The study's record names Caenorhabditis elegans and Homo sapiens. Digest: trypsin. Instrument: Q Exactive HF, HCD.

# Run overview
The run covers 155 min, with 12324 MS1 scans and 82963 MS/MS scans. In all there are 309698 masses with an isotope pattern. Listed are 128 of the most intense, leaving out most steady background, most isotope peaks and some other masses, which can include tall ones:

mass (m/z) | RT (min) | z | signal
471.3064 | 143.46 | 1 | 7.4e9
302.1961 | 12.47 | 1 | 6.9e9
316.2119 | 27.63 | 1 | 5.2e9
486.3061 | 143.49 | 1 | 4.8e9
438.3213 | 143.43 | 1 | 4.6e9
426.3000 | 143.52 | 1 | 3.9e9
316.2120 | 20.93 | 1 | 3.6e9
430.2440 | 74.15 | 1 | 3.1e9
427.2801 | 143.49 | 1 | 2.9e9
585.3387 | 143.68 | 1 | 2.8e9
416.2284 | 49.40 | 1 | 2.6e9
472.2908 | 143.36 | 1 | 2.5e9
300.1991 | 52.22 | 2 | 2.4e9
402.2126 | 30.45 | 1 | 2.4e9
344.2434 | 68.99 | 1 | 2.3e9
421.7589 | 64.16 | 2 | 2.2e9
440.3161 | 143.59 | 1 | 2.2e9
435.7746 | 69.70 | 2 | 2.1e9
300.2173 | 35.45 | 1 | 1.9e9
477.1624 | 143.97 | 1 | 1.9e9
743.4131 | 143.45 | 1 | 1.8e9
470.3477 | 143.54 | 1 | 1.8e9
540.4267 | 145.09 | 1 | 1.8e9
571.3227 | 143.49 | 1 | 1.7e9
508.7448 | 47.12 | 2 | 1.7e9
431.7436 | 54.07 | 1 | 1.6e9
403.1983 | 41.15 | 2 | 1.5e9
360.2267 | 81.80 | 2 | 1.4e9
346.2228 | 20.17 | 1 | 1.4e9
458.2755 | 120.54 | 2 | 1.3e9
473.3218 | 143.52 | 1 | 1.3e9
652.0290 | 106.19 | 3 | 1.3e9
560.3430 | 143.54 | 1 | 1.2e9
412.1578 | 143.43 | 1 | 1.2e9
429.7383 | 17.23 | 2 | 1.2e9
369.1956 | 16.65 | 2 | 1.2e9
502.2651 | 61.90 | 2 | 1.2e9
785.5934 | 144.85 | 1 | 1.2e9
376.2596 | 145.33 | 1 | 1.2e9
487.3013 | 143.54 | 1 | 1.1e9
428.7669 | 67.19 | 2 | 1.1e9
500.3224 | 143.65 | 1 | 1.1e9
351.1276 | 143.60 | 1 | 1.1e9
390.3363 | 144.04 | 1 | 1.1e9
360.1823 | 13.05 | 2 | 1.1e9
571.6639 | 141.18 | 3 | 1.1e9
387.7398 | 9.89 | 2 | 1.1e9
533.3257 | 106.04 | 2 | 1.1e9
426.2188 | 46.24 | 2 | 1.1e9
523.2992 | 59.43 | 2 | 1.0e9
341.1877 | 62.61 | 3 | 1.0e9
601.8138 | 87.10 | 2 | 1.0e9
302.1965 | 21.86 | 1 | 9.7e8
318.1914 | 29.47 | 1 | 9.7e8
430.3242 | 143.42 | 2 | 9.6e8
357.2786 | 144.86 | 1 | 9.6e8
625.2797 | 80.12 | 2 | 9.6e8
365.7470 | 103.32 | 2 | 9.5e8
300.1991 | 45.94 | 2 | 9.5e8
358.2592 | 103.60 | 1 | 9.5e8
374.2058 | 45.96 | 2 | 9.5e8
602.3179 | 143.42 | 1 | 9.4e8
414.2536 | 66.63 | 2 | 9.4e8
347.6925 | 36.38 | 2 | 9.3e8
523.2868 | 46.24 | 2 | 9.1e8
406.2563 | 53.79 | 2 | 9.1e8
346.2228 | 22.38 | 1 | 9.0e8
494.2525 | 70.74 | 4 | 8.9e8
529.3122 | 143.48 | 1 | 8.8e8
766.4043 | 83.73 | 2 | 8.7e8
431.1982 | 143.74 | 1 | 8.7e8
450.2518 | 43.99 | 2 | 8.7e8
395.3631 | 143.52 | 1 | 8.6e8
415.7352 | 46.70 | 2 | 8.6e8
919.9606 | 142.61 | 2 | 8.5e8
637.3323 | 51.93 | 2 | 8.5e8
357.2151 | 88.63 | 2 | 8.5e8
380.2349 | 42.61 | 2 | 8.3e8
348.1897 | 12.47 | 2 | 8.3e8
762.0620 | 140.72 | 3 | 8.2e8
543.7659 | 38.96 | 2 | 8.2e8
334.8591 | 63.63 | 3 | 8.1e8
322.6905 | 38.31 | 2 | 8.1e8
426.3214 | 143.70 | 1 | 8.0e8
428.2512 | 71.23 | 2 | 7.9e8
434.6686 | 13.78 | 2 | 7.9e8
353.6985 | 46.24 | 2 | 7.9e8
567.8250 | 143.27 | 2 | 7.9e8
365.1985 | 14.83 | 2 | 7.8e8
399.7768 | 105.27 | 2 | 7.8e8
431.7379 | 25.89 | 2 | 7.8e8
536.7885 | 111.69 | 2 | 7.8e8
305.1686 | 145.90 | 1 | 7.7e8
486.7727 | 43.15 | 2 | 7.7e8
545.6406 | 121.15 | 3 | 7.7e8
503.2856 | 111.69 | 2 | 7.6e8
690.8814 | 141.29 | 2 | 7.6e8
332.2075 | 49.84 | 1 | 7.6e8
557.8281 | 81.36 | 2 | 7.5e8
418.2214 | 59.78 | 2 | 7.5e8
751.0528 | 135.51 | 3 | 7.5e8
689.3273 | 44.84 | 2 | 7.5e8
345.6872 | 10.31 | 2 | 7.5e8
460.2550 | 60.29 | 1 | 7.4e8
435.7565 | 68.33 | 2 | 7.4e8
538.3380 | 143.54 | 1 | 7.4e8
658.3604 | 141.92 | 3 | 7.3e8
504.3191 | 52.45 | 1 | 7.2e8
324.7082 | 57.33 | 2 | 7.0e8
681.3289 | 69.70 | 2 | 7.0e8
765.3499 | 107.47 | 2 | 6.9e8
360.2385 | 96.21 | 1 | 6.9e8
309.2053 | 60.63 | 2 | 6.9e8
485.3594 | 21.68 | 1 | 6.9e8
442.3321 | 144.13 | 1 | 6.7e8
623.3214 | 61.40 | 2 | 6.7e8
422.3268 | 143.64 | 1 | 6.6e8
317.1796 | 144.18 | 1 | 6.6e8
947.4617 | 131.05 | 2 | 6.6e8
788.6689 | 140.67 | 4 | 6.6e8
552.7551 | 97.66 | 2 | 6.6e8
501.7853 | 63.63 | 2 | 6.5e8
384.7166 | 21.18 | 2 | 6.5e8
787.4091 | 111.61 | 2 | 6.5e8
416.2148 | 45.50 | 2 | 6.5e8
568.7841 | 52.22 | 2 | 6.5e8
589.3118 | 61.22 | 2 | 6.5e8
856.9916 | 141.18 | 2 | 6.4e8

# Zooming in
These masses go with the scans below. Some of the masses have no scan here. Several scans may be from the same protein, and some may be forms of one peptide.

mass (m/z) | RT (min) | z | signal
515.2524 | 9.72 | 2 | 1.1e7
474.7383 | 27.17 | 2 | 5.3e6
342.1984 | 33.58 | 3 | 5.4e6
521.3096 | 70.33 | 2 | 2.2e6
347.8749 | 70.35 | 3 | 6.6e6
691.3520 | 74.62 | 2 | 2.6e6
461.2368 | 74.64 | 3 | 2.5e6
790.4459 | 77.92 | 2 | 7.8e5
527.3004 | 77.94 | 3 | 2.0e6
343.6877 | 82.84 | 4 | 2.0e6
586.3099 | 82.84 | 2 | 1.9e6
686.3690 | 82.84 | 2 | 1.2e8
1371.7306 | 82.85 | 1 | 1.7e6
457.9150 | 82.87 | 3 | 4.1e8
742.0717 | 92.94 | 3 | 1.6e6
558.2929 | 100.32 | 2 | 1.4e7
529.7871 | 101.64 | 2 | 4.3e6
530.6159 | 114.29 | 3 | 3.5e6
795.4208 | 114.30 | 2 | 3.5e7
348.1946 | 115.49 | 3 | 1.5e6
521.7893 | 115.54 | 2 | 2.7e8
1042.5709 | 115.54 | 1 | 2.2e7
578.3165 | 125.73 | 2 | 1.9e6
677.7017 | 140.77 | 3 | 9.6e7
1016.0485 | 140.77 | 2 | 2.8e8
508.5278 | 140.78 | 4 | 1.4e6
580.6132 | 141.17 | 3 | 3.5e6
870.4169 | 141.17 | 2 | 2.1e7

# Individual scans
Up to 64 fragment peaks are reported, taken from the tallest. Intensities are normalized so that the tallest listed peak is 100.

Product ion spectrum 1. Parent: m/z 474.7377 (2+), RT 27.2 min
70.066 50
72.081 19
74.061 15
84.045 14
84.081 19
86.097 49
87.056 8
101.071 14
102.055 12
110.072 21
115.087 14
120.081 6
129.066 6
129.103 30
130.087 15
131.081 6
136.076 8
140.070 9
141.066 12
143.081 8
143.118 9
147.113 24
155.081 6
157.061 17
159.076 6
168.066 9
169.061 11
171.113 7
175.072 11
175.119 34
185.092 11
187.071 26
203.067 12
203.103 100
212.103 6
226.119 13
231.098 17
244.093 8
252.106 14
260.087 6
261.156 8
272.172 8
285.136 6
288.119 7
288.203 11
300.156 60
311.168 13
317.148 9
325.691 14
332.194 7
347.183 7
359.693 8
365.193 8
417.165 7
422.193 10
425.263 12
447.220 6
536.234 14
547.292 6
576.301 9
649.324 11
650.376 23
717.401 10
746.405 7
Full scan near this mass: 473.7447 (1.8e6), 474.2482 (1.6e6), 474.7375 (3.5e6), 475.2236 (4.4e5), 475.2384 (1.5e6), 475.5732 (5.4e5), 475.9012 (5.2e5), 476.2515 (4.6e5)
Sequences that fit: {"SDGLDQSVK": "likely", "SATLEDANK": "long shot"}
Peaks accounted for (best match):
70.066 50 ?
72.081 19 immonium V
74.061 15 ?
84.045 14 immonium Q-NH3
84.081 19 immonium K-NH3
86.097 49 immonium L/I
87.056 8 ?
101.071 14 immonium Q
102.055 12 ?
110.072 21 ?
115.087 14 ?
120.081 6 ?
129.066 6 ?
129.103 30 y1-H2O
130.087 15 y1-NH3
131.081 6 ?
136.076 8 ?
140.070 9 ?
141.066 12 ?
143.081 8 ?
143.118 9 ?
147.113 24 y1
155.081 6 ?
157.061 17 ?
159.076 6 ?
168.066 9 ?
169.061 11 ?
171.113 7 ?
175.072 11 a2
175.119 34 ?
185.092 11 ?
187.071 26 ?
203.067 12 b2
203.103 100 ?
212.103 6 ?
226.119 13 ?
231.098 17 ?
244.093 8 ?
252.106 14 ?
260.087 6 b3
261.156 8 ?
272.172 8 ?
285.136 6 ?
288.119 7 ?
288.203 11 ?
300.156 60 ?
311.168 13 ?
317.148 9 ?
325.691 14 ?
332.194 7 ?
347.183 7 ?
359.693 8 ?
365.193 8 y7-NH3^2
417.165 7 ?
422.193 10 ?
425.263 12 ?
447.220 6 ?
536.234 14 ?
547.292 6 ?
576.301 9 y5
649.324 11 ?
650.376 23 ?
717.401 10 ?
746.405 7 y7

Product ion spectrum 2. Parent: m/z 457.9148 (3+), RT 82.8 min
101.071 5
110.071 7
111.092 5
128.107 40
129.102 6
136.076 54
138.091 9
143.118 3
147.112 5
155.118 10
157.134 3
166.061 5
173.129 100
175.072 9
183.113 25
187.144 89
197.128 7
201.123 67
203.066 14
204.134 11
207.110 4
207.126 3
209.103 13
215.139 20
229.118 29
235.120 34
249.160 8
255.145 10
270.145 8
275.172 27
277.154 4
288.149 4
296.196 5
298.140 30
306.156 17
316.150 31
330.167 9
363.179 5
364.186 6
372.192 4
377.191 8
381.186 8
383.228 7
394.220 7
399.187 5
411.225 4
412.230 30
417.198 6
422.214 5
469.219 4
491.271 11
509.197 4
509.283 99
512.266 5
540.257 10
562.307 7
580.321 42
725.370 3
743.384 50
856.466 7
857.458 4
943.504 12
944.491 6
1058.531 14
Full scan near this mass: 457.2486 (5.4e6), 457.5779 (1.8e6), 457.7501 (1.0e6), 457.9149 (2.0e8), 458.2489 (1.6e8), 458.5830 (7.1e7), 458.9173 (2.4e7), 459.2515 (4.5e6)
Sequences that fit: {"VTLDSLYAPHAGK": "near certain"}
Peaks accounted for:
101.071 5 ?
110.071 7 immonium H
111.092 5 ?
128.107 40 ?
129.102 6 y1-H2O
136.076 54 immonium Y
138.091 9 y3^2
143.118 3 ?
147.112 5 y1
155.118 10 ?
157.134 3 ?
166.061 5 ?
173.129 100 a2
175.072 9 int(DS-CO)
183.113 25 b2-H2O
187.144 89 int(TL-CO)
197.128 7 int(TL-H2O)
201.123 67 b2
203.066 14 int(DS)
204.134 11 y2
207.110 4 ?
207.126 3 int(PH-CO)
209.103 13 int(HA)
215.139 20 int(TL)
229.118 29 int(LD)
235.120 34 int(PH)
249.160 8 int(LY-CO)
255.145 10 y5^2
270.145 8 ?
275.172 27 y3
277.154 4 int(LY)
288.149 4 ?
296.196 5 b3-H2O
298.140 30 int(LDS-H2O)
306.156 17 int(APH)
316.150 31 int(LDS)
330.167 9 int(TLD)
363.179 5 int(PHAG)
364.186 6 int(SLY)
372.192 4 y7^2
377.191 8 int(APHA)
381.186 8 ?
383.228 7 ?
394.220 7 y4-H2O
399.187 5 ?
411.225 4 b4-H2O
412.230 30 y4
417.198 6 int(TLDS)
422.214 5 ?
469.219 4 int(YAPH)
491.271 11 ?
509.197 4 ?
509.283 99 y5
512.266 5 ?
540.257 10 ?
562.307 7 ?
580.321 42 y6
725.370 3 ?
743.384 50 y7
856.466 7 y8
857.458 4 ?
943.504 12 y9
944.491 6 ?
1058.531 14 y10

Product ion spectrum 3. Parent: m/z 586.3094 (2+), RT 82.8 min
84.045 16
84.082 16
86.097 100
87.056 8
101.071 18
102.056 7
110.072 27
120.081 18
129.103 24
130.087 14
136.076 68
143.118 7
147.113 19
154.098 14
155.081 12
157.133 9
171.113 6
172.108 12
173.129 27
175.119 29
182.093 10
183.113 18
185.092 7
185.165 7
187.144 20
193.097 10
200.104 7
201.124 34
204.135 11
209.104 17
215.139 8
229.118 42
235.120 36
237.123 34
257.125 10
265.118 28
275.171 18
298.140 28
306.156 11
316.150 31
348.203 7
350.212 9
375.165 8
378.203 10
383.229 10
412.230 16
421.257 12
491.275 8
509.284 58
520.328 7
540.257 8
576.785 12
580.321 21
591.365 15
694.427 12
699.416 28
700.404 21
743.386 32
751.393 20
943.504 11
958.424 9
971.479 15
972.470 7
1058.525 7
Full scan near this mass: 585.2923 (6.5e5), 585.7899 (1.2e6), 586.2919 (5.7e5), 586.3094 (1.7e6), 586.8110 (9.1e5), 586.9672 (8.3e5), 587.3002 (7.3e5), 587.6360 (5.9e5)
Against scan 2, the neutral mass is about 200.12 Da lighter. The two peak together, so the shorter may have broken off the longer in the ion source. The peaks in common include scan 2's y2, y3, y4, y5, y6, y7, y9 and y10.
Sequences that fit: {"LDSLYAPHAGK": "near certain"}
Peaks accounted for:
84.045 16 ?
84.082 16 immonium K-NH3
86.097 100 immonium L/I
87.056 8 ?
101.071 18 ?
102.056 7 ?
110.072 27 immonium H
120.081 18 ?
129.103 24 y1-H2O
130.087 14 y1-NH3
136.076 68 immonium Y
143.118 7 ?
147.113 19 y1
154.098 14 ?
155.081 12 ?
157.133 9 ?
171.113 6 ?
172.108 12 ?
173.129 27 ?
175.119 29 ?
182.093 10 ?
183.113 18 ?
185.092 7 ?
185.165 7 ?
187.144 20 ?
193.097 10 ?
200.104 7 ?
201.124 34 a2
204.135 11 y2
209.104 17 int(HA)
215.139 8 ?
229.118 42 b2
235.120 36 int(PH)
237.123 34 ?
257.125 10 ?
265.118 28 ?
275.171 18 y3
298.140 28 b3-H2O
306.156 11 int(APH)
316.150 31 b3
348.203 7 ?
350.212 9 ?
375.165 8 ?
378.203 10 ?
383.229 10 ?
412.230 16 y4
421.257 12 ?
491.275 8 ?
509.284 58 y5
520.328 7 ?
540.257 8 ?
576.785 12 ?
580.321 21 y6
591.365 15 ?
694.427 12 ?
699.416 28 ?
700.404 21 ?
743.386 32 y7
751.393 20 ?
943.504 11 y9
958.424 9 ?
971.479 15 ?
972.470 7 ?
1058.525 7 y10

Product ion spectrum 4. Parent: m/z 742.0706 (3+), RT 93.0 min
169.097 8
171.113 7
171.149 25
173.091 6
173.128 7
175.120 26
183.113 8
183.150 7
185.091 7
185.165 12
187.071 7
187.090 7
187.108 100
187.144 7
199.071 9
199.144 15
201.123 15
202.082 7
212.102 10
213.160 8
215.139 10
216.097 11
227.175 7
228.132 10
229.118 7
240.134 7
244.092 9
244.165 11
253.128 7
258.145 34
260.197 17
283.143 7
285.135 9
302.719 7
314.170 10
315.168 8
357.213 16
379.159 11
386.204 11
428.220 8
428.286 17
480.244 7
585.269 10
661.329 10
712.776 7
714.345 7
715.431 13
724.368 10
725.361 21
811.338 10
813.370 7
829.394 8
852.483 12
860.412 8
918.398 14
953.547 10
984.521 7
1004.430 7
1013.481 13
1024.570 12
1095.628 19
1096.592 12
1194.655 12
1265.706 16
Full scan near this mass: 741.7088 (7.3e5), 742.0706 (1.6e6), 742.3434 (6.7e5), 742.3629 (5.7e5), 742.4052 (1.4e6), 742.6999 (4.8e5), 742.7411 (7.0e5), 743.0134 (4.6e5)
Sequences that fit: {"AK(cm)VNSSSQVAVAATHSLSPALK": "likely"}
Peaks accounted for:
169.097 8 ?
171.113 7 ?
171.149 25 ?
173.091 6 ?
173.128 7 ?
175.120 26 ?
183.113 8 ?
183.150 7 ?
185.091 7 ?
185.165 12 ?
187.071 7 ?
187.090 7 ?
187.108 100 ?
187.144 7 ?
199.071 9 ?
199.144 15 ?
201.123 15 ?
202.082 7 ?
212.102 10 ?
213.160 8 ?
215.139 10 ?
216.097 11 ?
227.175 7 ?
228.132 10 ?
229.118 7 ?
240.134 7 b2-H2O
244.092 9 ?
244.165 11 ?
253.128 7 ?
258.145 34 b2
260.197 17 y2
283.143 7 ?
285.135 9 ?
302.719 7 ?
314.170 10 ?
315.168 8 int(SQV)
357.213 16 b3
379.159 11 ?
386.204 11 int(SQVA)
428.220 8 ?
428.286 17 y4
480.244 7 b9^2
585.269 10 ?
661.329 10 ?
712.776 7 ?
714.345 7 b7-H2O
715.431 13 y7
724.368 10 ?
725.361 21 ?
811.338 10 ?
813.370 7 ?
829.394 8 ?
852.483 12 y8
860.412 8 b8
918.398 14 ?
953.547 10 y9
984.521 7 ?
1004.430 7 ?
1013.481 13 b10-NH3
1024.570 12 y10
1095.628 19 y11
1096.592 12 ?
1194.655 12 ?
1265.706 16 y13

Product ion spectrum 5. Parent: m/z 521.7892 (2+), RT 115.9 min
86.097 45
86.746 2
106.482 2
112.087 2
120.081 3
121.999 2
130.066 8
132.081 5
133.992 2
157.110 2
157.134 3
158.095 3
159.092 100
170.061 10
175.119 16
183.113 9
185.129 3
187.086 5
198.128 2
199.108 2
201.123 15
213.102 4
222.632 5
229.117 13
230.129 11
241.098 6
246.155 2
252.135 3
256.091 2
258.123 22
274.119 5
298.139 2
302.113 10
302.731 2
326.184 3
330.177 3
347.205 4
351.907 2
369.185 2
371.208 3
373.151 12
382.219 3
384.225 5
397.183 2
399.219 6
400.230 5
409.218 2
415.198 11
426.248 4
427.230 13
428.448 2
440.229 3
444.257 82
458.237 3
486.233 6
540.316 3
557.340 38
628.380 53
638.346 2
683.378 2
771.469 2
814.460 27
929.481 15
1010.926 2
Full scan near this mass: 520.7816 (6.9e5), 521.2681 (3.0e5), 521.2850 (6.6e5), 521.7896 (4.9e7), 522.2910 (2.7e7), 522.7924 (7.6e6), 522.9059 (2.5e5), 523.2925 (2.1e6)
Sequences that fit: {"LDWALPTAR": "near certain"}
Peaks accounted for:
86.097 45 immonium L/I
86.746 2 ?
106.482 2 ?
112.087 2 immonium R-NH3
120.081 3 ?
121.999 2 ?
130.066 8 ?
132.081 5 ?
133.992 2 ?
157.110 2 y1-H2O
157.134 3 int(AL-CO)
158.095 3 y1-NH3
159.092 100 immonium W
170.061 10 ?
175.119 16 y1
183.113 9 ?
185.129 3 int(AL)
187.086 5 ?
198.128 2 ?
199.108 2 int(PT)
201.123 15 a2
213.102 4 ?
222.632 5 y4^2
229.117 13 b2
230.129 11 int(WA-CO)
241.098 6 ?
246.155 2 y2
252.135 3 ?
256.091 2 ?
258.123 22 int(WA)
274.119 5 int(DW-CO)
298.139 2 ?
302.113 10 int(DW)
302.731 2 ?
326.184 3 ?
330.177 3 y3-NH3
347.205 4 y3
351.907 2 ?
369.185 2 ?
371.208 3 int(WAL)
373.151 12 int(DWA)
382.219 3 ?
384.225 5 ?
397.183 2 b3-H2O
399.219 6 y7-NH3^2
400.230 5 ?
409.218 2 ?
415.198 11 b3
426.248 4 y4-H2O
427.230 13 y4-NH3
428.448 2 ?
440.229 3 ?
444.257 82 y4
458.237 3 a4
486.233 6 b4
540.316 3 y5-NH3
557.340 38 y5
628.380 53 y6
638.346 2 ?
683.378 2 ?
771.469 2 ?
814.460 27 y7
929.481 15 y8
1010.926 2 ?

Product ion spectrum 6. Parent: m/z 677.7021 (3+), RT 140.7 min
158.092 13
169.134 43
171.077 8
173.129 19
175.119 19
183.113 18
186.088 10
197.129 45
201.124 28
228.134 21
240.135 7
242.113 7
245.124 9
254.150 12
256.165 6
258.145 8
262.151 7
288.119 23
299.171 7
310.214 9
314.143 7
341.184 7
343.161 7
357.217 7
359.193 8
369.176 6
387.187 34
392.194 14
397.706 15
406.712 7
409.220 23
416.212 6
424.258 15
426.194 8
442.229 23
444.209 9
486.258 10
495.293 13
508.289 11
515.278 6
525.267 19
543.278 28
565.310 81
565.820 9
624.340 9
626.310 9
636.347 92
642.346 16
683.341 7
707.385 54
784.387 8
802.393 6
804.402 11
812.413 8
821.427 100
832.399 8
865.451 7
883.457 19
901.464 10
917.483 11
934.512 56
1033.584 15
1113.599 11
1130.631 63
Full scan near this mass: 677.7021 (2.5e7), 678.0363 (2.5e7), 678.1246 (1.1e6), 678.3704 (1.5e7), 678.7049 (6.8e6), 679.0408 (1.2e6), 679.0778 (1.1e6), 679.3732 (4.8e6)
Sequences that fit: {"VTADVGVTSAPVINAAGVFSR": "near certain"}
Peaks accounted for:
158.092 13 y1-NH3
169.134 43 int(PV-CO)
171.077 8 ?
173.129 19 a2
175.119 19 y1
183.113 18 b2-H2O
186.088 10 int(NA)
197.129 45 int(PV)
201.124 28 b2
228.134 21 int(IN)
240.135 7 int(GVT-H2O)
242.113 7 ?
245.124 9 y2-NH3
254.150 12 b3-H2O
256.165 6 int(VGV)
258.145 8 int(GVT)
262.151 7 y2
288.119 23 int(TAD)
299.171 7 int(INA)
310.214 9 int(PVI)
314.143 7 ?
341.184 7 ?
343.161 7 int(ADVG)
357.217 7 int(VGVT)
359.193 8 a4
369.176 6 b4-H2O
387.187 34 b4
392.194 14 y3-NH3
397.706 15 ?
406.712 7 ?
409.220 23 y3
416.212 6 ?
424.258 15 int(PVIN)
426.194 8 ?
442.229 23 ?
444.209 9 ?
486.258 10 b5
495.293 13 int(PVINA)
508.289 11 y4
515.278 6 ?
525.267 19 b6-H2O
543.278 28 b6
565.310 81 y5
565.820 9 y11^2
624.340 9 b7-H2O
626.310 9 ?
636.347 92 y6
642.346 16 b7
683.341 7 ?
707.385 54 y7
784.387 8 ?
802.393 6 ?
804.402 11 y8-NH3
812.413 8 b9-H2O
821.427 100 y8
832.399 8 ?
865.451 7 ?
883.457 19 b10-H2O
901.464 10 b10
917.483 11 y9-NH3
934.512 56 y9
1033.584 15 y10
1113.599 11 y11-NH3
1130.631 63 y11

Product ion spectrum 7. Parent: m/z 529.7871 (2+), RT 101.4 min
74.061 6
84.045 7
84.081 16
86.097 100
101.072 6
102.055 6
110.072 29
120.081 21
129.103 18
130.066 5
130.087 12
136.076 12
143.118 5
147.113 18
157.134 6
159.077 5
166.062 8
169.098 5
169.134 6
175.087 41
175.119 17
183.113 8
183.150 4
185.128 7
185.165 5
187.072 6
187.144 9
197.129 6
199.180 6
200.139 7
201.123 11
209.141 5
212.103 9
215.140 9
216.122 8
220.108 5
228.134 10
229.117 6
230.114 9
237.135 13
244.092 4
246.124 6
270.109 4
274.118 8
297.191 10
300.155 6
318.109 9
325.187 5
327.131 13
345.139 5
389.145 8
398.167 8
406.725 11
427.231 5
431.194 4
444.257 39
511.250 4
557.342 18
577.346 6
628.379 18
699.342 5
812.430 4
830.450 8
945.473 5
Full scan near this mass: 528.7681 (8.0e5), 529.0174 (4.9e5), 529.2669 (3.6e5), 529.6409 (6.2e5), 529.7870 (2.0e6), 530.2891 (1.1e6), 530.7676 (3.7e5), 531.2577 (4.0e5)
Compared with scan 5, this peptide measures about 16.00 Da heavier. The peaks in common include that scan's b2, y1, y4, y5 and y6. Shifted by that mass: scan 5's b3 to 431.194, y7 to 830.450, y8 to 945.473.
Sequences that fit: {"LDW(ox)ALPTAR": "very likely"}
Peaks accounted for:
74.061 6 immonium T
84.045 7 ?
84.081 16 ?
86.097 100 immonium L/I
101.072 6 ?
102.055 6 ?
110.072 29 ?
120.081 21 ?
129.103 18 ?
130.066 5 ?
130.087 12 ?
136.076 12 ?
143.118 5 ?
147.113 18 ?
157.134 6 ?
159.077 5 ?
166.062 8 ?
169.098 5 ?
169.134 6 ?
175.087 41 ?
175.119 17 y1
183.113 8 ?
183.150 4 ?
185.128 7 ?
185.165 5 ?
187.072 6 ?
187.144 9 ?
197.129 6 ?
199.180 6 ?
200.139 7 ?
201.123 11 a2
209.141 5 ?
212.103 9 ?
215.140 9 ?
216.122 8 ?
220.108 5 ?
228.134 10 ?
229.117 6 b2
230.114 9 ?
237.135 13 ?
244.092 4 ?
246.124 6 ?
270.109 4 ?
274.118 8 ?
297.191 10 ?
300.155 6 ?
318.109 9 ?
325.187 5 ?
327.131 13 ?
345.139 5 ?
389.145 8 int(DW(ox)A)
398.167 8 ?
406.725 11 y7-H2O^2
427.231 5 y4-NH3
431.194 4 b3
444.257 39 y4
511.250 4 ?
557.342 18 y5
577.346 6 ?
628.379 18 y6
699.342 5 ?
812.430 4 ?
830.450 8 y7
945.473 5 y8

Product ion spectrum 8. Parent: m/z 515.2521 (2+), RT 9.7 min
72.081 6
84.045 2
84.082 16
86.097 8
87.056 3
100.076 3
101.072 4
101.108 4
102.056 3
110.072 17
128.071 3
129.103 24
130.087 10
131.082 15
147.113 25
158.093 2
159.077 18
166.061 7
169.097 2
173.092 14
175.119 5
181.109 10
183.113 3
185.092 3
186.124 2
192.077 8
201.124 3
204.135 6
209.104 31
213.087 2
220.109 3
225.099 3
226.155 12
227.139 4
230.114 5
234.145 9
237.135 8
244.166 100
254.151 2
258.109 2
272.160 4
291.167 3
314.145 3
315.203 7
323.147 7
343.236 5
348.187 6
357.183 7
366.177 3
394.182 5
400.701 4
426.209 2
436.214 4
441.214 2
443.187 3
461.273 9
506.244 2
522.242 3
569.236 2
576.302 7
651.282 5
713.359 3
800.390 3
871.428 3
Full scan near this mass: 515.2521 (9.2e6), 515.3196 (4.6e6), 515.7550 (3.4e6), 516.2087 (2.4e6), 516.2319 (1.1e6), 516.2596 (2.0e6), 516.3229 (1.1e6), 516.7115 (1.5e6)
Sequences that fit: {"SAASHN(deam)IGSGK": "near certain"}
Peaks accounted for:
72.081 6 ?
84.045 2 ?
84.082 16 immonium K-NH3
86.097 8 immonium L/I
87.056 3 ?
100.076 3 ?
101.072 4 ?
101.108 4 immonium K
102.056 3 ?
110.072 17 immonium H
128.071 3 ?
129.103 24 y1-H2O
130.087 10 y1-NH3
131.082 15 a2
147.113 25 y1
158.093 2 ?
159.077 18 b2
166.061 7 ?
169.097 2 ?
173.092 14 ?
175.119 5 ?
181.109 10 ?
183.113 3 ?
185.092 3 ?
186.124 2 y2-H2O
192.077 8 ?
201.124 3 ?
204.135 6 y2
209.104 31 ?
213.087 2 ?
220.109 3 ?
225.099 3 ?
226.155 12 ?
227.139 4 ?
230.114 5 b3
234.145 9 ?
237.135 8 ?
244.166 100 ?
254.151 2 ?
258.109 2 ?
272.160 4 ?
291.167 3 y3
314.145 3 ?
315.203 7 ?
323.147 7 ?
343.236 5 ?
348.187 6 y4
357.183 7 y7^2
366.177 3 int(HN(deam)I)
394.182 5 ?
400.701 4 y8^2
426.209 2 ?
436.214 4 y9^2
441.214 2 ?
443.187 3 ?
461.273 9 y5
506.244 2 precursor-H2O^2
522.242 3 ?
569.236 2 b6
576.302 7 y6
651.282 5 ?
713.359 3 y7
800.390 3 y8
871.428 3 y9

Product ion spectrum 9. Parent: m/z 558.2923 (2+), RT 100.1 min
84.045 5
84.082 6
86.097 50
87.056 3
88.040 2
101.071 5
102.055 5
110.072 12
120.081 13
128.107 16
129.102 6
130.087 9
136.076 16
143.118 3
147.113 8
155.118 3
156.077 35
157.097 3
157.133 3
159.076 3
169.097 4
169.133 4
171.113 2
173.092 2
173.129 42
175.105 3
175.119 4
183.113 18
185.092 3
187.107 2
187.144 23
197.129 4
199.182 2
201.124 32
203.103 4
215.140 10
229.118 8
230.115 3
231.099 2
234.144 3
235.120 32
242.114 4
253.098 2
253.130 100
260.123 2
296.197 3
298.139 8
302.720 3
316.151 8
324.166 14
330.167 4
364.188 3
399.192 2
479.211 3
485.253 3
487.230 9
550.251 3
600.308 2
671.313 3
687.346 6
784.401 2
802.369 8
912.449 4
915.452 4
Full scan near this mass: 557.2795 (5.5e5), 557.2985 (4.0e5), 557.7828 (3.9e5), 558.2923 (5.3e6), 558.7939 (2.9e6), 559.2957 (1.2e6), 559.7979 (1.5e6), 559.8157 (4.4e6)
Relative to scan 2, this peptide measures about 256.15 Da lighter. The peaks in common include scan 2's b2. Moved by the same mass: that scan's y4 to 156.077 (y1 here), y5 to 253.130 (y2 here), y6 to 324.166 (y3 here), y7 to 487.230 (y4 here), y8 to 600.308 (y5 here).
Sequences that fit: {"VTLDSLYAPH": "near certain"}
Peaks accounted for:
84.045 5 ?
84.082 6 ?
86.097 50 immonium L/I
87.056 3 ?
88.040 2 immonium D
101.071 5 ?
102.055 5 ?
110.072 12 immonium H
120.081 13 ?
128.107 16 ?
129.102 6 ?
130.087 9 ?
136.076 16 immonium Y
143.118 3 ?
147.113 8 ?
155.118 3 ?
156.077 35 y1
157.097 3 ?
157.133 3 ?
159.076 3 ?
169.097 4 int(AP)
169.133 4 ?
171.113 2 ?
173.092 2 ?
173.129 42 a2
175.105 3 ?
175.119 4 ?
183.113 18 b2-H2O
185.092 3 ?
187.107 2 ?
187.144 23 int(TL-CO)
197.129 4 int(TL-H2O)
199.182 2 ?
201.124 32 b2
203.103 4 ?
215.140 10 int(TL)
229.118 8 int(LD)
230.115 3 ?
231.099 2 ?
234.144 3 ?
235.120 32 y2-H2O
242.114 4 ?
253.098 2 ?
253.130 100 y2
260.123 2 ?
296.197 3 b3-H2O
298.139 8 int(LDS-H2O)
302.720 3 ?
316.151 8 int(LDS)
324.166 14 y3
330.167 4 int(TLD)
364.188 3 int(SLY)
399.192 2 ?
479.211 3 int(DSLY)
485.253 3 ?
487.230 9 y4
550.251 3 ?
600.308 2 y5
671.313 3 ?
687.346 6 y6
784.401 2 ?
802.369 8 y7
912.449 4 ?
915.452 4 y8

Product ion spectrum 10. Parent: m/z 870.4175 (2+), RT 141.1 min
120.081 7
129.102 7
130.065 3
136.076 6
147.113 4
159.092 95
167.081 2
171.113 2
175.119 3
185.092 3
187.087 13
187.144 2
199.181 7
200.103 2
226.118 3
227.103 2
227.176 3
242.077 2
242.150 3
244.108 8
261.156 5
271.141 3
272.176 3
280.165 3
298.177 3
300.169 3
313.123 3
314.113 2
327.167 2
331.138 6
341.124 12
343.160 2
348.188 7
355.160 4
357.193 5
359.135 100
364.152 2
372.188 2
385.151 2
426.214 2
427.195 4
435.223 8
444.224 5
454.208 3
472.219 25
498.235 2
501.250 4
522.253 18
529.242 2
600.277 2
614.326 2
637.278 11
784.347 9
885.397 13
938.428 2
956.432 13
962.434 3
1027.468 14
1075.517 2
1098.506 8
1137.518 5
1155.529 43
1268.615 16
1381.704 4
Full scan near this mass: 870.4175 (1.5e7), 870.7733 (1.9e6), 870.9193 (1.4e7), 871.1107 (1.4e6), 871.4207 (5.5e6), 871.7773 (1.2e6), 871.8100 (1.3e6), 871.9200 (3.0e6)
Sequences that fit: {"DGWLIGAAATFDSSSNK": "near certain"}
Peaks accounted for:
120.081 7 immonium F
129.102 7 y1-H2O
130.065 3 ?
136.076 6 ?
147.113 4 y1
159.092 95 immonium W
167.081 2 ?
171.113 2 int(IG)
175.119 3 ?
185.092 3 ?
187.087 13 ?
187.144 2 ?
199.181 7 int(LI-CO)
200.103 2 int(GAA)
226.118 3 ?
227.103 2 ?
227.176 3 int(LI)
242.077 2 ?
242.150 3 int(IGA)
244.108 8 int(GW)
261.156 5 y2
271.141 3 int(GAAA)
272.176 3 int(WL-CO)
280.165 3 ?
298.177 3 ?
300.169 3 int(WL)
313.123 3 ?
314.113 2 ?
327.167 2 ?
331.138 6 a3
341.124 12 b3-H2O
343.160 2 ?
348.188 7 y3
355.160 4 ?
357.193 5 int(GWL)
359.135 100 b3
364.152 2 int(TFD)
372.188 2 ?
385.151 2 ?
426.214 2 ?
427.195 4 ?
435.223 8 y4
444.224 5 a4
454.208 3 b4-H2O
472.219 25 b4
498.235 2 ?
501.250 4 ?
522.253 18 y5
529.242 2 ?
600.277 2 ?
614.326 2 ?
637.278 11 y6
784.347 9 y7
885.397 13 y8
938.428 2 y9-H2O
956.432 13 y9
962.434 3 ?
1027.468 14 y10
1075.517 2 ?
1098.506 8 y11
1137.518 5 y12-H2O
1155.529 43 y12
1268.615 16 y13
1381.704 4 y14

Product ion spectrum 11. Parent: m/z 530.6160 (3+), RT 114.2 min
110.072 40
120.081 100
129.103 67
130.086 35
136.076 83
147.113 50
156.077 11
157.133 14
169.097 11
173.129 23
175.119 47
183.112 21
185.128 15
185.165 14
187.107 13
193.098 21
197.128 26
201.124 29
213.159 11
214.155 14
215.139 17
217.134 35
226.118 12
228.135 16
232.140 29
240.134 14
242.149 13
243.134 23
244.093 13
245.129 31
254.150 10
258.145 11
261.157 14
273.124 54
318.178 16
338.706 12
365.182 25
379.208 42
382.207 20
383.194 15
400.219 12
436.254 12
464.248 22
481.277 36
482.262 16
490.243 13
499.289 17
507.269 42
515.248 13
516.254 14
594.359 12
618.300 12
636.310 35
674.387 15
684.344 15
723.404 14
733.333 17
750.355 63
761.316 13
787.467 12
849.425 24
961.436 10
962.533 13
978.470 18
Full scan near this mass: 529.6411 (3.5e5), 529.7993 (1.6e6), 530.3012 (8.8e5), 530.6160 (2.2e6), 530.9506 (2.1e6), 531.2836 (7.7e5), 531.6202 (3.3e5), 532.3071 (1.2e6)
Sequences that fit: {"QLGTVIEVNEQFGR": "near certain"}
Peaks accounted for:
110.072 40 ?
120.081 100 immonium F
129.103 67 ?
130.086 35 ?
136.076 83 ?
147.113 50 ?
156.077 11 ?
157.133 14 ?
169.097 11 ?
173.129 23 int(TV-CO)
175.119 47 y1
183.112 21 int(TV-H2O)
185.128 15 ?
185.165 14 int(VI-CO)
187.107 13 ?
193.098 21 ?
197.128 26 ?
201.124 29 int(TV)
213.159 11 int(VI)
214.155 14 a2
215.139 17 int(IE-CO)
217.134 35 ?
226.118 12 ?
228.135 16 ?
232.140 29 y2
240.134 14 int(GTV-H2O)
242.149 13 b2
243.134 23 int(IE)
244.093 13 int(NE)
245.129 31 ?
254.150 10 ?
258.145 11 int(GTV)
261.157 14 ?
273.124 54 ?
318.178 16 ?
338.706 12 ?
365.182 25 ?
379.208 42 y3
382.207 20 b4-H2O
383.194 15 b4-NH3
400.219 12 b4
436.254 12 ?
464.248 22 ?
481.277 36 b5-H2O
482.262 16 b5-NH3
490.243 13 y4-NH3
499.289 17 b5
507.269 42 y4
515.248 13 ?
516.254 14 ?
594.359 12 b6-H2O
618.300 12 y5-H2O
636.310 35 y5
674.387 15 ?
684.344 15 ?
723.404 14 b7-H2O
733.333 17 y6-NH3
750.355 63 y6
761.316 13 ?
787.467 12 ?
849.425 24 y7
961.436 10 y8-NH3
962.533 13 ?
978.470 18 y8

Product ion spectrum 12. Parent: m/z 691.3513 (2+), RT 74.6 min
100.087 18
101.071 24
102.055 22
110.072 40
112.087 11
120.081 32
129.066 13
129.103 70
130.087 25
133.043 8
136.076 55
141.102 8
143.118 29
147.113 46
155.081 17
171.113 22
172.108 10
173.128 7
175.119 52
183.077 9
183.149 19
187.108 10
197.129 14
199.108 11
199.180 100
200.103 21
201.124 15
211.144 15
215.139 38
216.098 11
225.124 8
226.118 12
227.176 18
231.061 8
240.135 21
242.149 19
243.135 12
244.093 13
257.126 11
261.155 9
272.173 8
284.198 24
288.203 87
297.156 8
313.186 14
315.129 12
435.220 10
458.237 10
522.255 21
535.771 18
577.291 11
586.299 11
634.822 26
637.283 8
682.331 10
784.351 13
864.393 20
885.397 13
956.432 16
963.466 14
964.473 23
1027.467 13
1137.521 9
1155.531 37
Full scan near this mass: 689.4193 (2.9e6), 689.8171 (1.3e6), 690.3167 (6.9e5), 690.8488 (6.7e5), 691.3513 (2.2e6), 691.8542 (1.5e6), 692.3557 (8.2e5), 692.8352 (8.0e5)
Against scan 10, this peptide measures about 358.13 Da lighter. The peaks in common include that scan's y4, y5, y6, y7, y8, y9, y10 and y12.
Sequences that fit: {"LIGAAATFDSSSNK": "near certain"}
Peaks accounted for:
100.087 18 ?
101.071 24 ?
102.055 22 ?
110.072 40 ?
112.087 11 ?
120.081 32 immonium F
129.066 13 ?
129.103 70 y1-H2O
130.087 25 y1-NH3
133.043 8 ?
136.076 55 ?
141.102 8 ?
143.118 29 ?
147.113 46 y1
155.081 17 ?
171.113 22 ?
172.108 10 ?
173.128 7 ?
175.119 52 ?
183.077 9 ?
183.149 19 ?
187.108 10 ?
197.129 14 ?
199.108 11 ?
199.180 100 a2
200.103 21 int(GAA)
201.124 15 ?
211.144 15 ?
215.139 38 ?
216.098 11 ?
225.124 8 ?
226.118 12 ?
227.176 18 b2
231.061 8 ?
240.135 21 ?
242.149 19 int(IGA)
243.135 12 ?
244.093 13 ?
257.126 11 ?
261.155 9 y2
272.173 8 ?
284.198 24 b3
288.203 87 ?
297.156 8 ?
313.186 14 int(IGAA)
315.129 12 ?
435.220 10 y4
458.237 10 ?
522.255 21 y5
535.771 18 ?
577.291 11 ?
586.299 11 ?
634.822 26 ?
637.283 8 y6
682.331 10 ?
784.351 13 y7
864.393 20 ?
885.397 13 y8
956.432 16 y9
963.466 14 ?
964.473 23 ?
1027.467 13 y10
1137.521 9 y12-H2O
1155.531 37 y12

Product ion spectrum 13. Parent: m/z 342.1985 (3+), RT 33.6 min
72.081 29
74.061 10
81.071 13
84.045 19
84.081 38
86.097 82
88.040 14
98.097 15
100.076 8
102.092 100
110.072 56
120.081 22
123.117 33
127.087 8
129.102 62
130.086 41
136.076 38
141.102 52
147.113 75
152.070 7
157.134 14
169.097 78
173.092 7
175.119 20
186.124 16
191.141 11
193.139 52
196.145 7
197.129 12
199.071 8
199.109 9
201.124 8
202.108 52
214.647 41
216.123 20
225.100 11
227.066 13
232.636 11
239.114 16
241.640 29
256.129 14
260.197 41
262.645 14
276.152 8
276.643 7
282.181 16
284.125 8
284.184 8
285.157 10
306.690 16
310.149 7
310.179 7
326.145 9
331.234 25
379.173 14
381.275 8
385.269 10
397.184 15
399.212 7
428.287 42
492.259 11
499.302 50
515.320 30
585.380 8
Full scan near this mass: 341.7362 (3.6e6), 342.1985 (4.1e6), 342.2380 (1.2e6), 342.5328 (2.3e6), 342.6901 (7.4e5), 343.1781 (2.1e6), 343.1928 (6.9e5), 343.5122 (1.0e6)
Sequences that fit: {"ATHSLSPALK": "near certain"}
Peaks accounted for:
72.081 29 ?
74.061 10 y1^2
81.071 13 ?
84.045 19 ?
84.081 38 immonium K-NH3
86.097 82 immonium L/I
88.040 14 ?
98.097 15 ?
100.076 8 ?
102.092 100 ?
110.072 56 immonium H
120.081 22 ?
123.117 33 ?
127.087 8 ?
129.102 62 y1-H2O
130.086 41 y1-NH3
136.076 38 ?
141.102 52 ?
147.113 75 y1
152.070 7 ?
157.134 14 ?
169.097 78 ?
173.092 7 b2
175.119 20 ?
186.124 16 ?
191.141 11 ?
193.139 52 ?
196.145 7 ?
197.129 12 ?
199.071 8 ?
199.109 9 ?
201.124 8 ?
202.108 52 ?
214.647 41 y4^2
216.123 20 ?
225.100 11 ?
227.066 13 ?
232.636 11 ?
239.114 16 ?
241.640 29 ?
256.129 14 int(SPA)
260.197 41 y2
262.645 14 ?
276.152 8 ?
276.643 7 ?
282.181 16 int(PAL)
284.125 8 ?
284.184 8 ?
285.157 10 ?
306.690 16 ?
310.149 7 b3
310.179 7 ?
326.145 9 int(THS)
331.234 25 y3
379.173 14 b4-H2O
381.275 8 ?
385.269 10 ?
397.184 15 b4
399.212 7 ?
428.287 42 y4
492.259 11 b5-H2O
499.302 50 ?
515.320 30 y5
585.380 8 ?

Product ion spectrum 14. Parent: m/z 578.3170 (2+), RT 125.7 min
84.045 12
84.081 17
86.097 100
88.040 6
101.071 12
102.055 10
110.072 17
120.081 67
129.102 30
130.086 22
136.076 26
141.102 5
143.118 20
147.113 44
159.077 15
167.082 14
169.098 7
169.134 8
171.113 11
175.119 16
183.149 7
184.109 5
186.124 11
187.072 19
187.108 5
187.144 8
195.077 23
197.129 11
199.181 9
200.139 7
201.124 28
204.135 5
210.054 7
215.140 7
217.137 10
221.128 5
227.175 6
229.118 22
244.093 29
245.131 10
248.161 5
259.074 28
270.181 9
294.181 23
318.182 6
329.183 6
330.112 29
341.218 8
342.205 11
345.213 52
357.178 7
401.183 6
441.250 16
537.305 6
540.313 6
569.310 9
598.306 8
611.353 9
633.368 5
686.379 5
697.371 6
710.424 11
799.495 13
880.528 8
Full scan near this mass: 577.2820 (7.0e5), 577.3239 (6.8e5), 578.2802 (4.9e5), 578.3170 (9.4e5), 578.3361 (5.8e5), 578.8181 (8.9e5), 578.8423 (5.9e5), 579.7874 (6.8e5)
Sequences that fit: {"QM(ox)AVVAVFFK": "near certain"}
Peaks accounted for:
84.045 12 immonium Q-NH3
84.081 17 immonium K-NH3
86.097 100 ?
88.040 6 ?
101.071 12 a1
102.055 10 ?
110.072 17 ?
120.081 67 immonium F
129.102 30 y1-H2O
130.086 22 y1-NH3
136.076 26 ?
141.102 5 ?
143.118 20 ?
147.113 44 y1
159.077 15 ?
167.082 14 ?
169.098 7 ?
169.134 8 ?
171.113 11 ?
175.119 16 ?
183.149 7 ?
184.109 5 ?
186.124 11 ?
187.072 19 ?
187.108 5 ?
187.144 8 ?
195.077 23 ?
197.129 11 ?
199.181 9 ?
200.139 7 ?
201.124 28 ?
204.135 5 ?
210.054 7 ?
215.140 7 ?
217.137 10 ?
221.128 5 ?
227.175 6 ?
229.118 22 ?
244.093 29 ?
245.131 10 ?
248.161 5 ?
259.074 28 b2-NH3
270.181 9 int(AVV)
294.181 23 y2
318.182 6 int(AVF)
329.183 6 ?
330.112 29 b3-NH3
341.218 8 int(AVVA)
342.205 11 ?
345.213 52 ?
357.178 7 ?
401.183 6 ?
441.250 16 y3
537.305 6 ?
540.313 6 y4
569.310 9 precursor-H2O^2
598.306 8 b6-H2O
611.353 9 y5
633.368 5 ?
686.379 5 ?
697.371 6 b7-H2O
710.424 11 y6
799.495 13 ?
880.528 8 y8

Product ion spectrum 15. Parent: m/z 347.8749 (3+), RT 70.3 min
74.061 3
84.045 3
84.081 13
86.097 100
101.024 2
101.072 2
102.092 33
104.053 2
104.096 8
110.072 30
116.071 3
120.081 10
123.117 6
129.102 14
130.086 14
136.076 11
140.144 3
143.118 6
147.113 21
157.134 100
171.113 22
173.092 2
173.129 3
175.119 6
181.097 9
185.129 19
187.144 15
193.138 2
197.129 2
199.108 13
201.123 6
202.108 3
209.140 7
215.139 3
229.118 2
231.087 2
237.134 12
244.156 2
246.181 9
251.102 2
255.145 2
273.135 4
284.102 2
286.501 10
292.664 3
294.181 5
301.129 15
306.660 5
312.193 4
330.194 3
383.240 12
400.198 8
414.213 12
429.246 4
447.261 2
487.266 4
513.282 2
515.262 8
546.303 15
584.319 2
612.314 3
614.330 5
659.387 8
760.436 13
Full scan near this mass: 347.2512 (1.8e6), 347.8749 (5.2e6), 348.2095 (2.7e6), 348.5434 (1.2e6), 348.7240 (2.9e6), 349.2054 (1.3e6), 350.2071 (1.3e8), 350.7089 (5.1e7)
Sequences that fit: {"ALPTIYHVK": "near certain"}
Peaks accounted for:
74.061 3 y1^2
84.045 3 ?
84.081 13 immonium K-NH3
86.097 100 immonium L/I
101.024 2 ?
101.072 2 ?
102.092 33 ?
104.053 2 ?
104.096 8 ?
110.072 30 immonium H
116.071 3 ?
120.081 10 ?
123.117 6 ?
129.102 14 y1-H2O
130.086 14 y1-NH3
136.076 11 immonium Y
140.144 3 ?
143.118 6 ?
147.113 21 y1
157.134 100 a2
171.113 22 int(PT-CO)
173.092 2 ?
173.129 3 ?
175.119 6 ?
181.097 9 int(PT-H2O)
185.129 19 b2
187.144 15 int(TI-CO)
193.138 2 ?
197.129 2 int(TI-H2O)
199.108 13 int(PT)
201.123 6 ?
202.108 3 ?
209.140 7 int(HV-CO)
215.139 3 int(TI)
229.118 2 ?
231.087 2 ?
237.134 12 int(HV)
244.156 2 ?
246.181 9 y2
251.102 2 ?
255.145 2 ?
273.135 4 int(YH-CO)
284.102 2 ?
286.501 10 y7^3
292.664 3 ?
294.181 5 int(LPT-H2O)
301.129 15 int(YH)
306.660 5 ?
312.193 4 int(LPT)
330.194 3 y5^2
383.240 12 y3
400.198 8 int(YHV)
414.213 12 int(IYH)
429.246 4 y7^2
447.261 2 ?
487.266 4 ?
513.282 2 int(IYHV)
515.262 8 int(TIYH)
546.303 15 y4
584.319 2 ?
612.314 3 int(PTIYH)
614.330 5 ?
659.387 8 ?
760.436 13 y6

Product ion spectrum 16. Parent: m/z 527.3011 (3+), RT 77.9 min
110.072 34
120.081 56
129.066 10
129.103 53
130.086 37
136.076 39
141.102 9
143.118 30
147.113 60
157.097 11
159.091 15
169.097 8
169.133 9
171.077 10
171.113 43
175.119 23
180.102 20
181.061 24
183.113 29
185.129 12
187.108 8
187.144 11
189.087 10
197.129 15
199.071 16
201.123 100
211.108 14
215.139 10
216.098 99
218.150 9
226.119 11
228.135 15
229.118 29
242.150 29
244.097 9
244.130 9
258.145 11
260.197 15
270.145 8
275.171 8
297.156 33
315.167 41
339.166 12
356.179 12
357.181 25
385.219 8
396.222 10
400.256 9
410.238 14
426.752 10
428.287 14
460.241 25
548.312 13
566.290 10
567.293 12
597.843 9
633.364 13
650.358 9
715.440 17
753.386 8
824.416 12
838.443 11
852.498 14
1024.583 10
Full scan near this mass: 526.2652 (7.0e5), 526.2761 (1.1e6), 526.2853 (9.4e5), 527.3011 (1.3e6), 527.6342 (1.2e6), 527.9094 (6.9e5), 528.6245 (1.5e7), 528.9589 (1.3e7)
Against scan 13, the neutral mass is about 555.31 Da heavier. Shared peaks include scan 13's y1, y2 and y4.
Sequences that fit: {"SQVAVAATHSLSPALK": "near certain"}
Peaks accounted for:
110.072 34 immonium H
120.081 56 ?
129.066 10 ?
129.103 53 y1-H2O
130.086 37 y1-NH3
136.076 39 ?
141.102 9 ?
143.118 30 ?
147.113 60 y1
157.097 11 ?
159.091 15 ?
169.097 8 ?
169.133 9 ?
171.077 10 ?
171.113 43 ?
175.119 23 ?
180.102 20 ?
181.061 24 ?
183.113 29 ?
185.129 12 ?
187.108 8 ?
187.144 11 ?
189.087 10 ?
197.129 15 ?
199.071 16 b2-NH3
201.123 100 ?
211.108 14 ?
215.139 10 ?
216.098 99 b2
218.150 9 ?
226.119 11 int(AAT-H2O)
228.135 15 ?
229.118 29 ?
242.150 29 int(AVA)
244.097 9 ?
244.130 9 int(AAT)
258.145 11 ?
260.197 15 y2
270.145 8 ?
275.171 8 ?
297.156 33 b3-H2O
315.167 41 b3
339.166 12 ?
356.179 12 ?
357.181 25 ?
385.219 8 ?
396.222 10 ?
400.256 9 ?
410.238 14 ?
426.752 10 y8^2
428.287 14 y4
460.241 25 ?
548.312 13 y11^2
566.290 10 ?
567.293 12 ?
597.843 9 y12^2
633.364 13 y13^2
650.358 9 ?
715.440 17 y7
753.386 8 ?
824.416 12 ?
838.443 11 ?
852.498 14 y8
1024.583 10 y10

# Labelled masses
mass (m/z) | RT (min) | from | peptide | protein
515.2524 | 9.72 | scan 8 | SAASHN(deam)IGSGK | vdac-1
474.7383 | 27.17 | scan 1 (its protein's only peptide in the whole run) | SDGLDQSVK (uncertain) | C35D10.5, if the peptide is right (rests on one peptide)
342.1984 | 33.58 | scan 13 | ATHSLSPALK | vdac-1
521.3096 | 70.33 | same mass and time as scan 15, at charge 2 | ALPTIYHVK | dpy-11
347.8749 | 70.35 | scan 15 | ALPTIYHVK | dpy-11
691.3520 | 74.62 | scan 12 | LIGAAATFDSSSNK | vdac-1
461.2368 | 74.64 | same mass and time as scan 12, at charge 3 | LIGAAATFDSSSNK | vdac-1
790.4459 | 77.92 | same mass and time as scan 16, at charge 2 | SQVAVAATHSLSPALK | vdac-1
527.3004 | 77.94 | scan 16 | SQVAVAATHSLSPALK | vdac-1
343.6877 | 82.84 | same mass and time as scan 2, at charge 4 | VTLDSLYAPHAGK | vdac-1
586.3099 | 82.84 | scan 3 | LDSLYAPHAGK | vdac-1
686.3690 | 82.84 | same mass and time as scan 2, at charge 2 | VTLDSLYAPHAGK | vdac-1
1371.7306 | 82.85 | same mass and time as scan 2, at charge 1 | VTLDSLYAPHAGK | vdac-1
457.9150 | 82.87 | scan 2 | VTLDSLYAPHAGK | vdac-1
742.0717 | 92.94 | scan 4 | AK(cm)VNSSSQVAVAATHSLSPALK (uncertain) | vdac-1, if the peptide is right
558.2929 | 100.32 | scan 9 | VTLDSLYAPH | vdac-1
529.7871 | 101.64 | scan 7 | LDW(ox)ALPTAR | vdac-1
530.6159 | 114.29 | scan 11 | QLGTVIEVNEQFGR | vdac-1
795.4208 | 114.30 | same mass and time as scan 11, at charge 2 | QLGTVIEVNEQFGR | vdac-1
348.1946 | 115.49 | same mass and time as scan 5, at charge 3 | LDWALPTAR | vdac-1
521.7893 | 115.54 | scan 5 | LDWALPTAR | vdac-1
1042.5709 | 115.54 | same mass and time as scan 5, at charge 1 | LDWALPTAR | vdac-1
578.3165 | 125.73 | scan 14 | QM(ox)AVVAVFFK | dpy-11
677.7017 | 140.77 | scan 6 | VTADVGVTSAPVINAAGVFSR | vdac-1
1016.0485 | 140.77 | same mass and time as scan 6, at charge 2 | VTADVGVTSAPVINAAGVFSR | vdac-1
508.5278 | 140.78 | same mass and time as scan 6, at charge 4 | VTADVGVTSAPVINAAGVFSR | vdac-1
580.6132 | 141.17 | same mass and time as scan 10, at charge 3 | DGWLIGAAATFDSSSNK | vdac-1
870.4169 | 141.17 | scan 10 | DGWLIGAAATFDSSSNK | vdac-1

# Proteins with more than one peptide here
- Scans 2, 3, 5, 6, 7, 8, 9, 10, 11, 12, 13 and 16: 11 peptides of Probable voltage-dependent anion-selective channel (vdac-1, Q21752). These scans cover residues 44-54, 81-94, 98-110, 117-163 and 241-256 of its 283 residues. Scan 4 may belong here too.
- Scans 14 and 15: 2 peptides of Thioredoxin-related transmembrane protein 1 (dpy-11, G5EC91). These scans cover residues 94-102 and 143-152 of its 246 residues.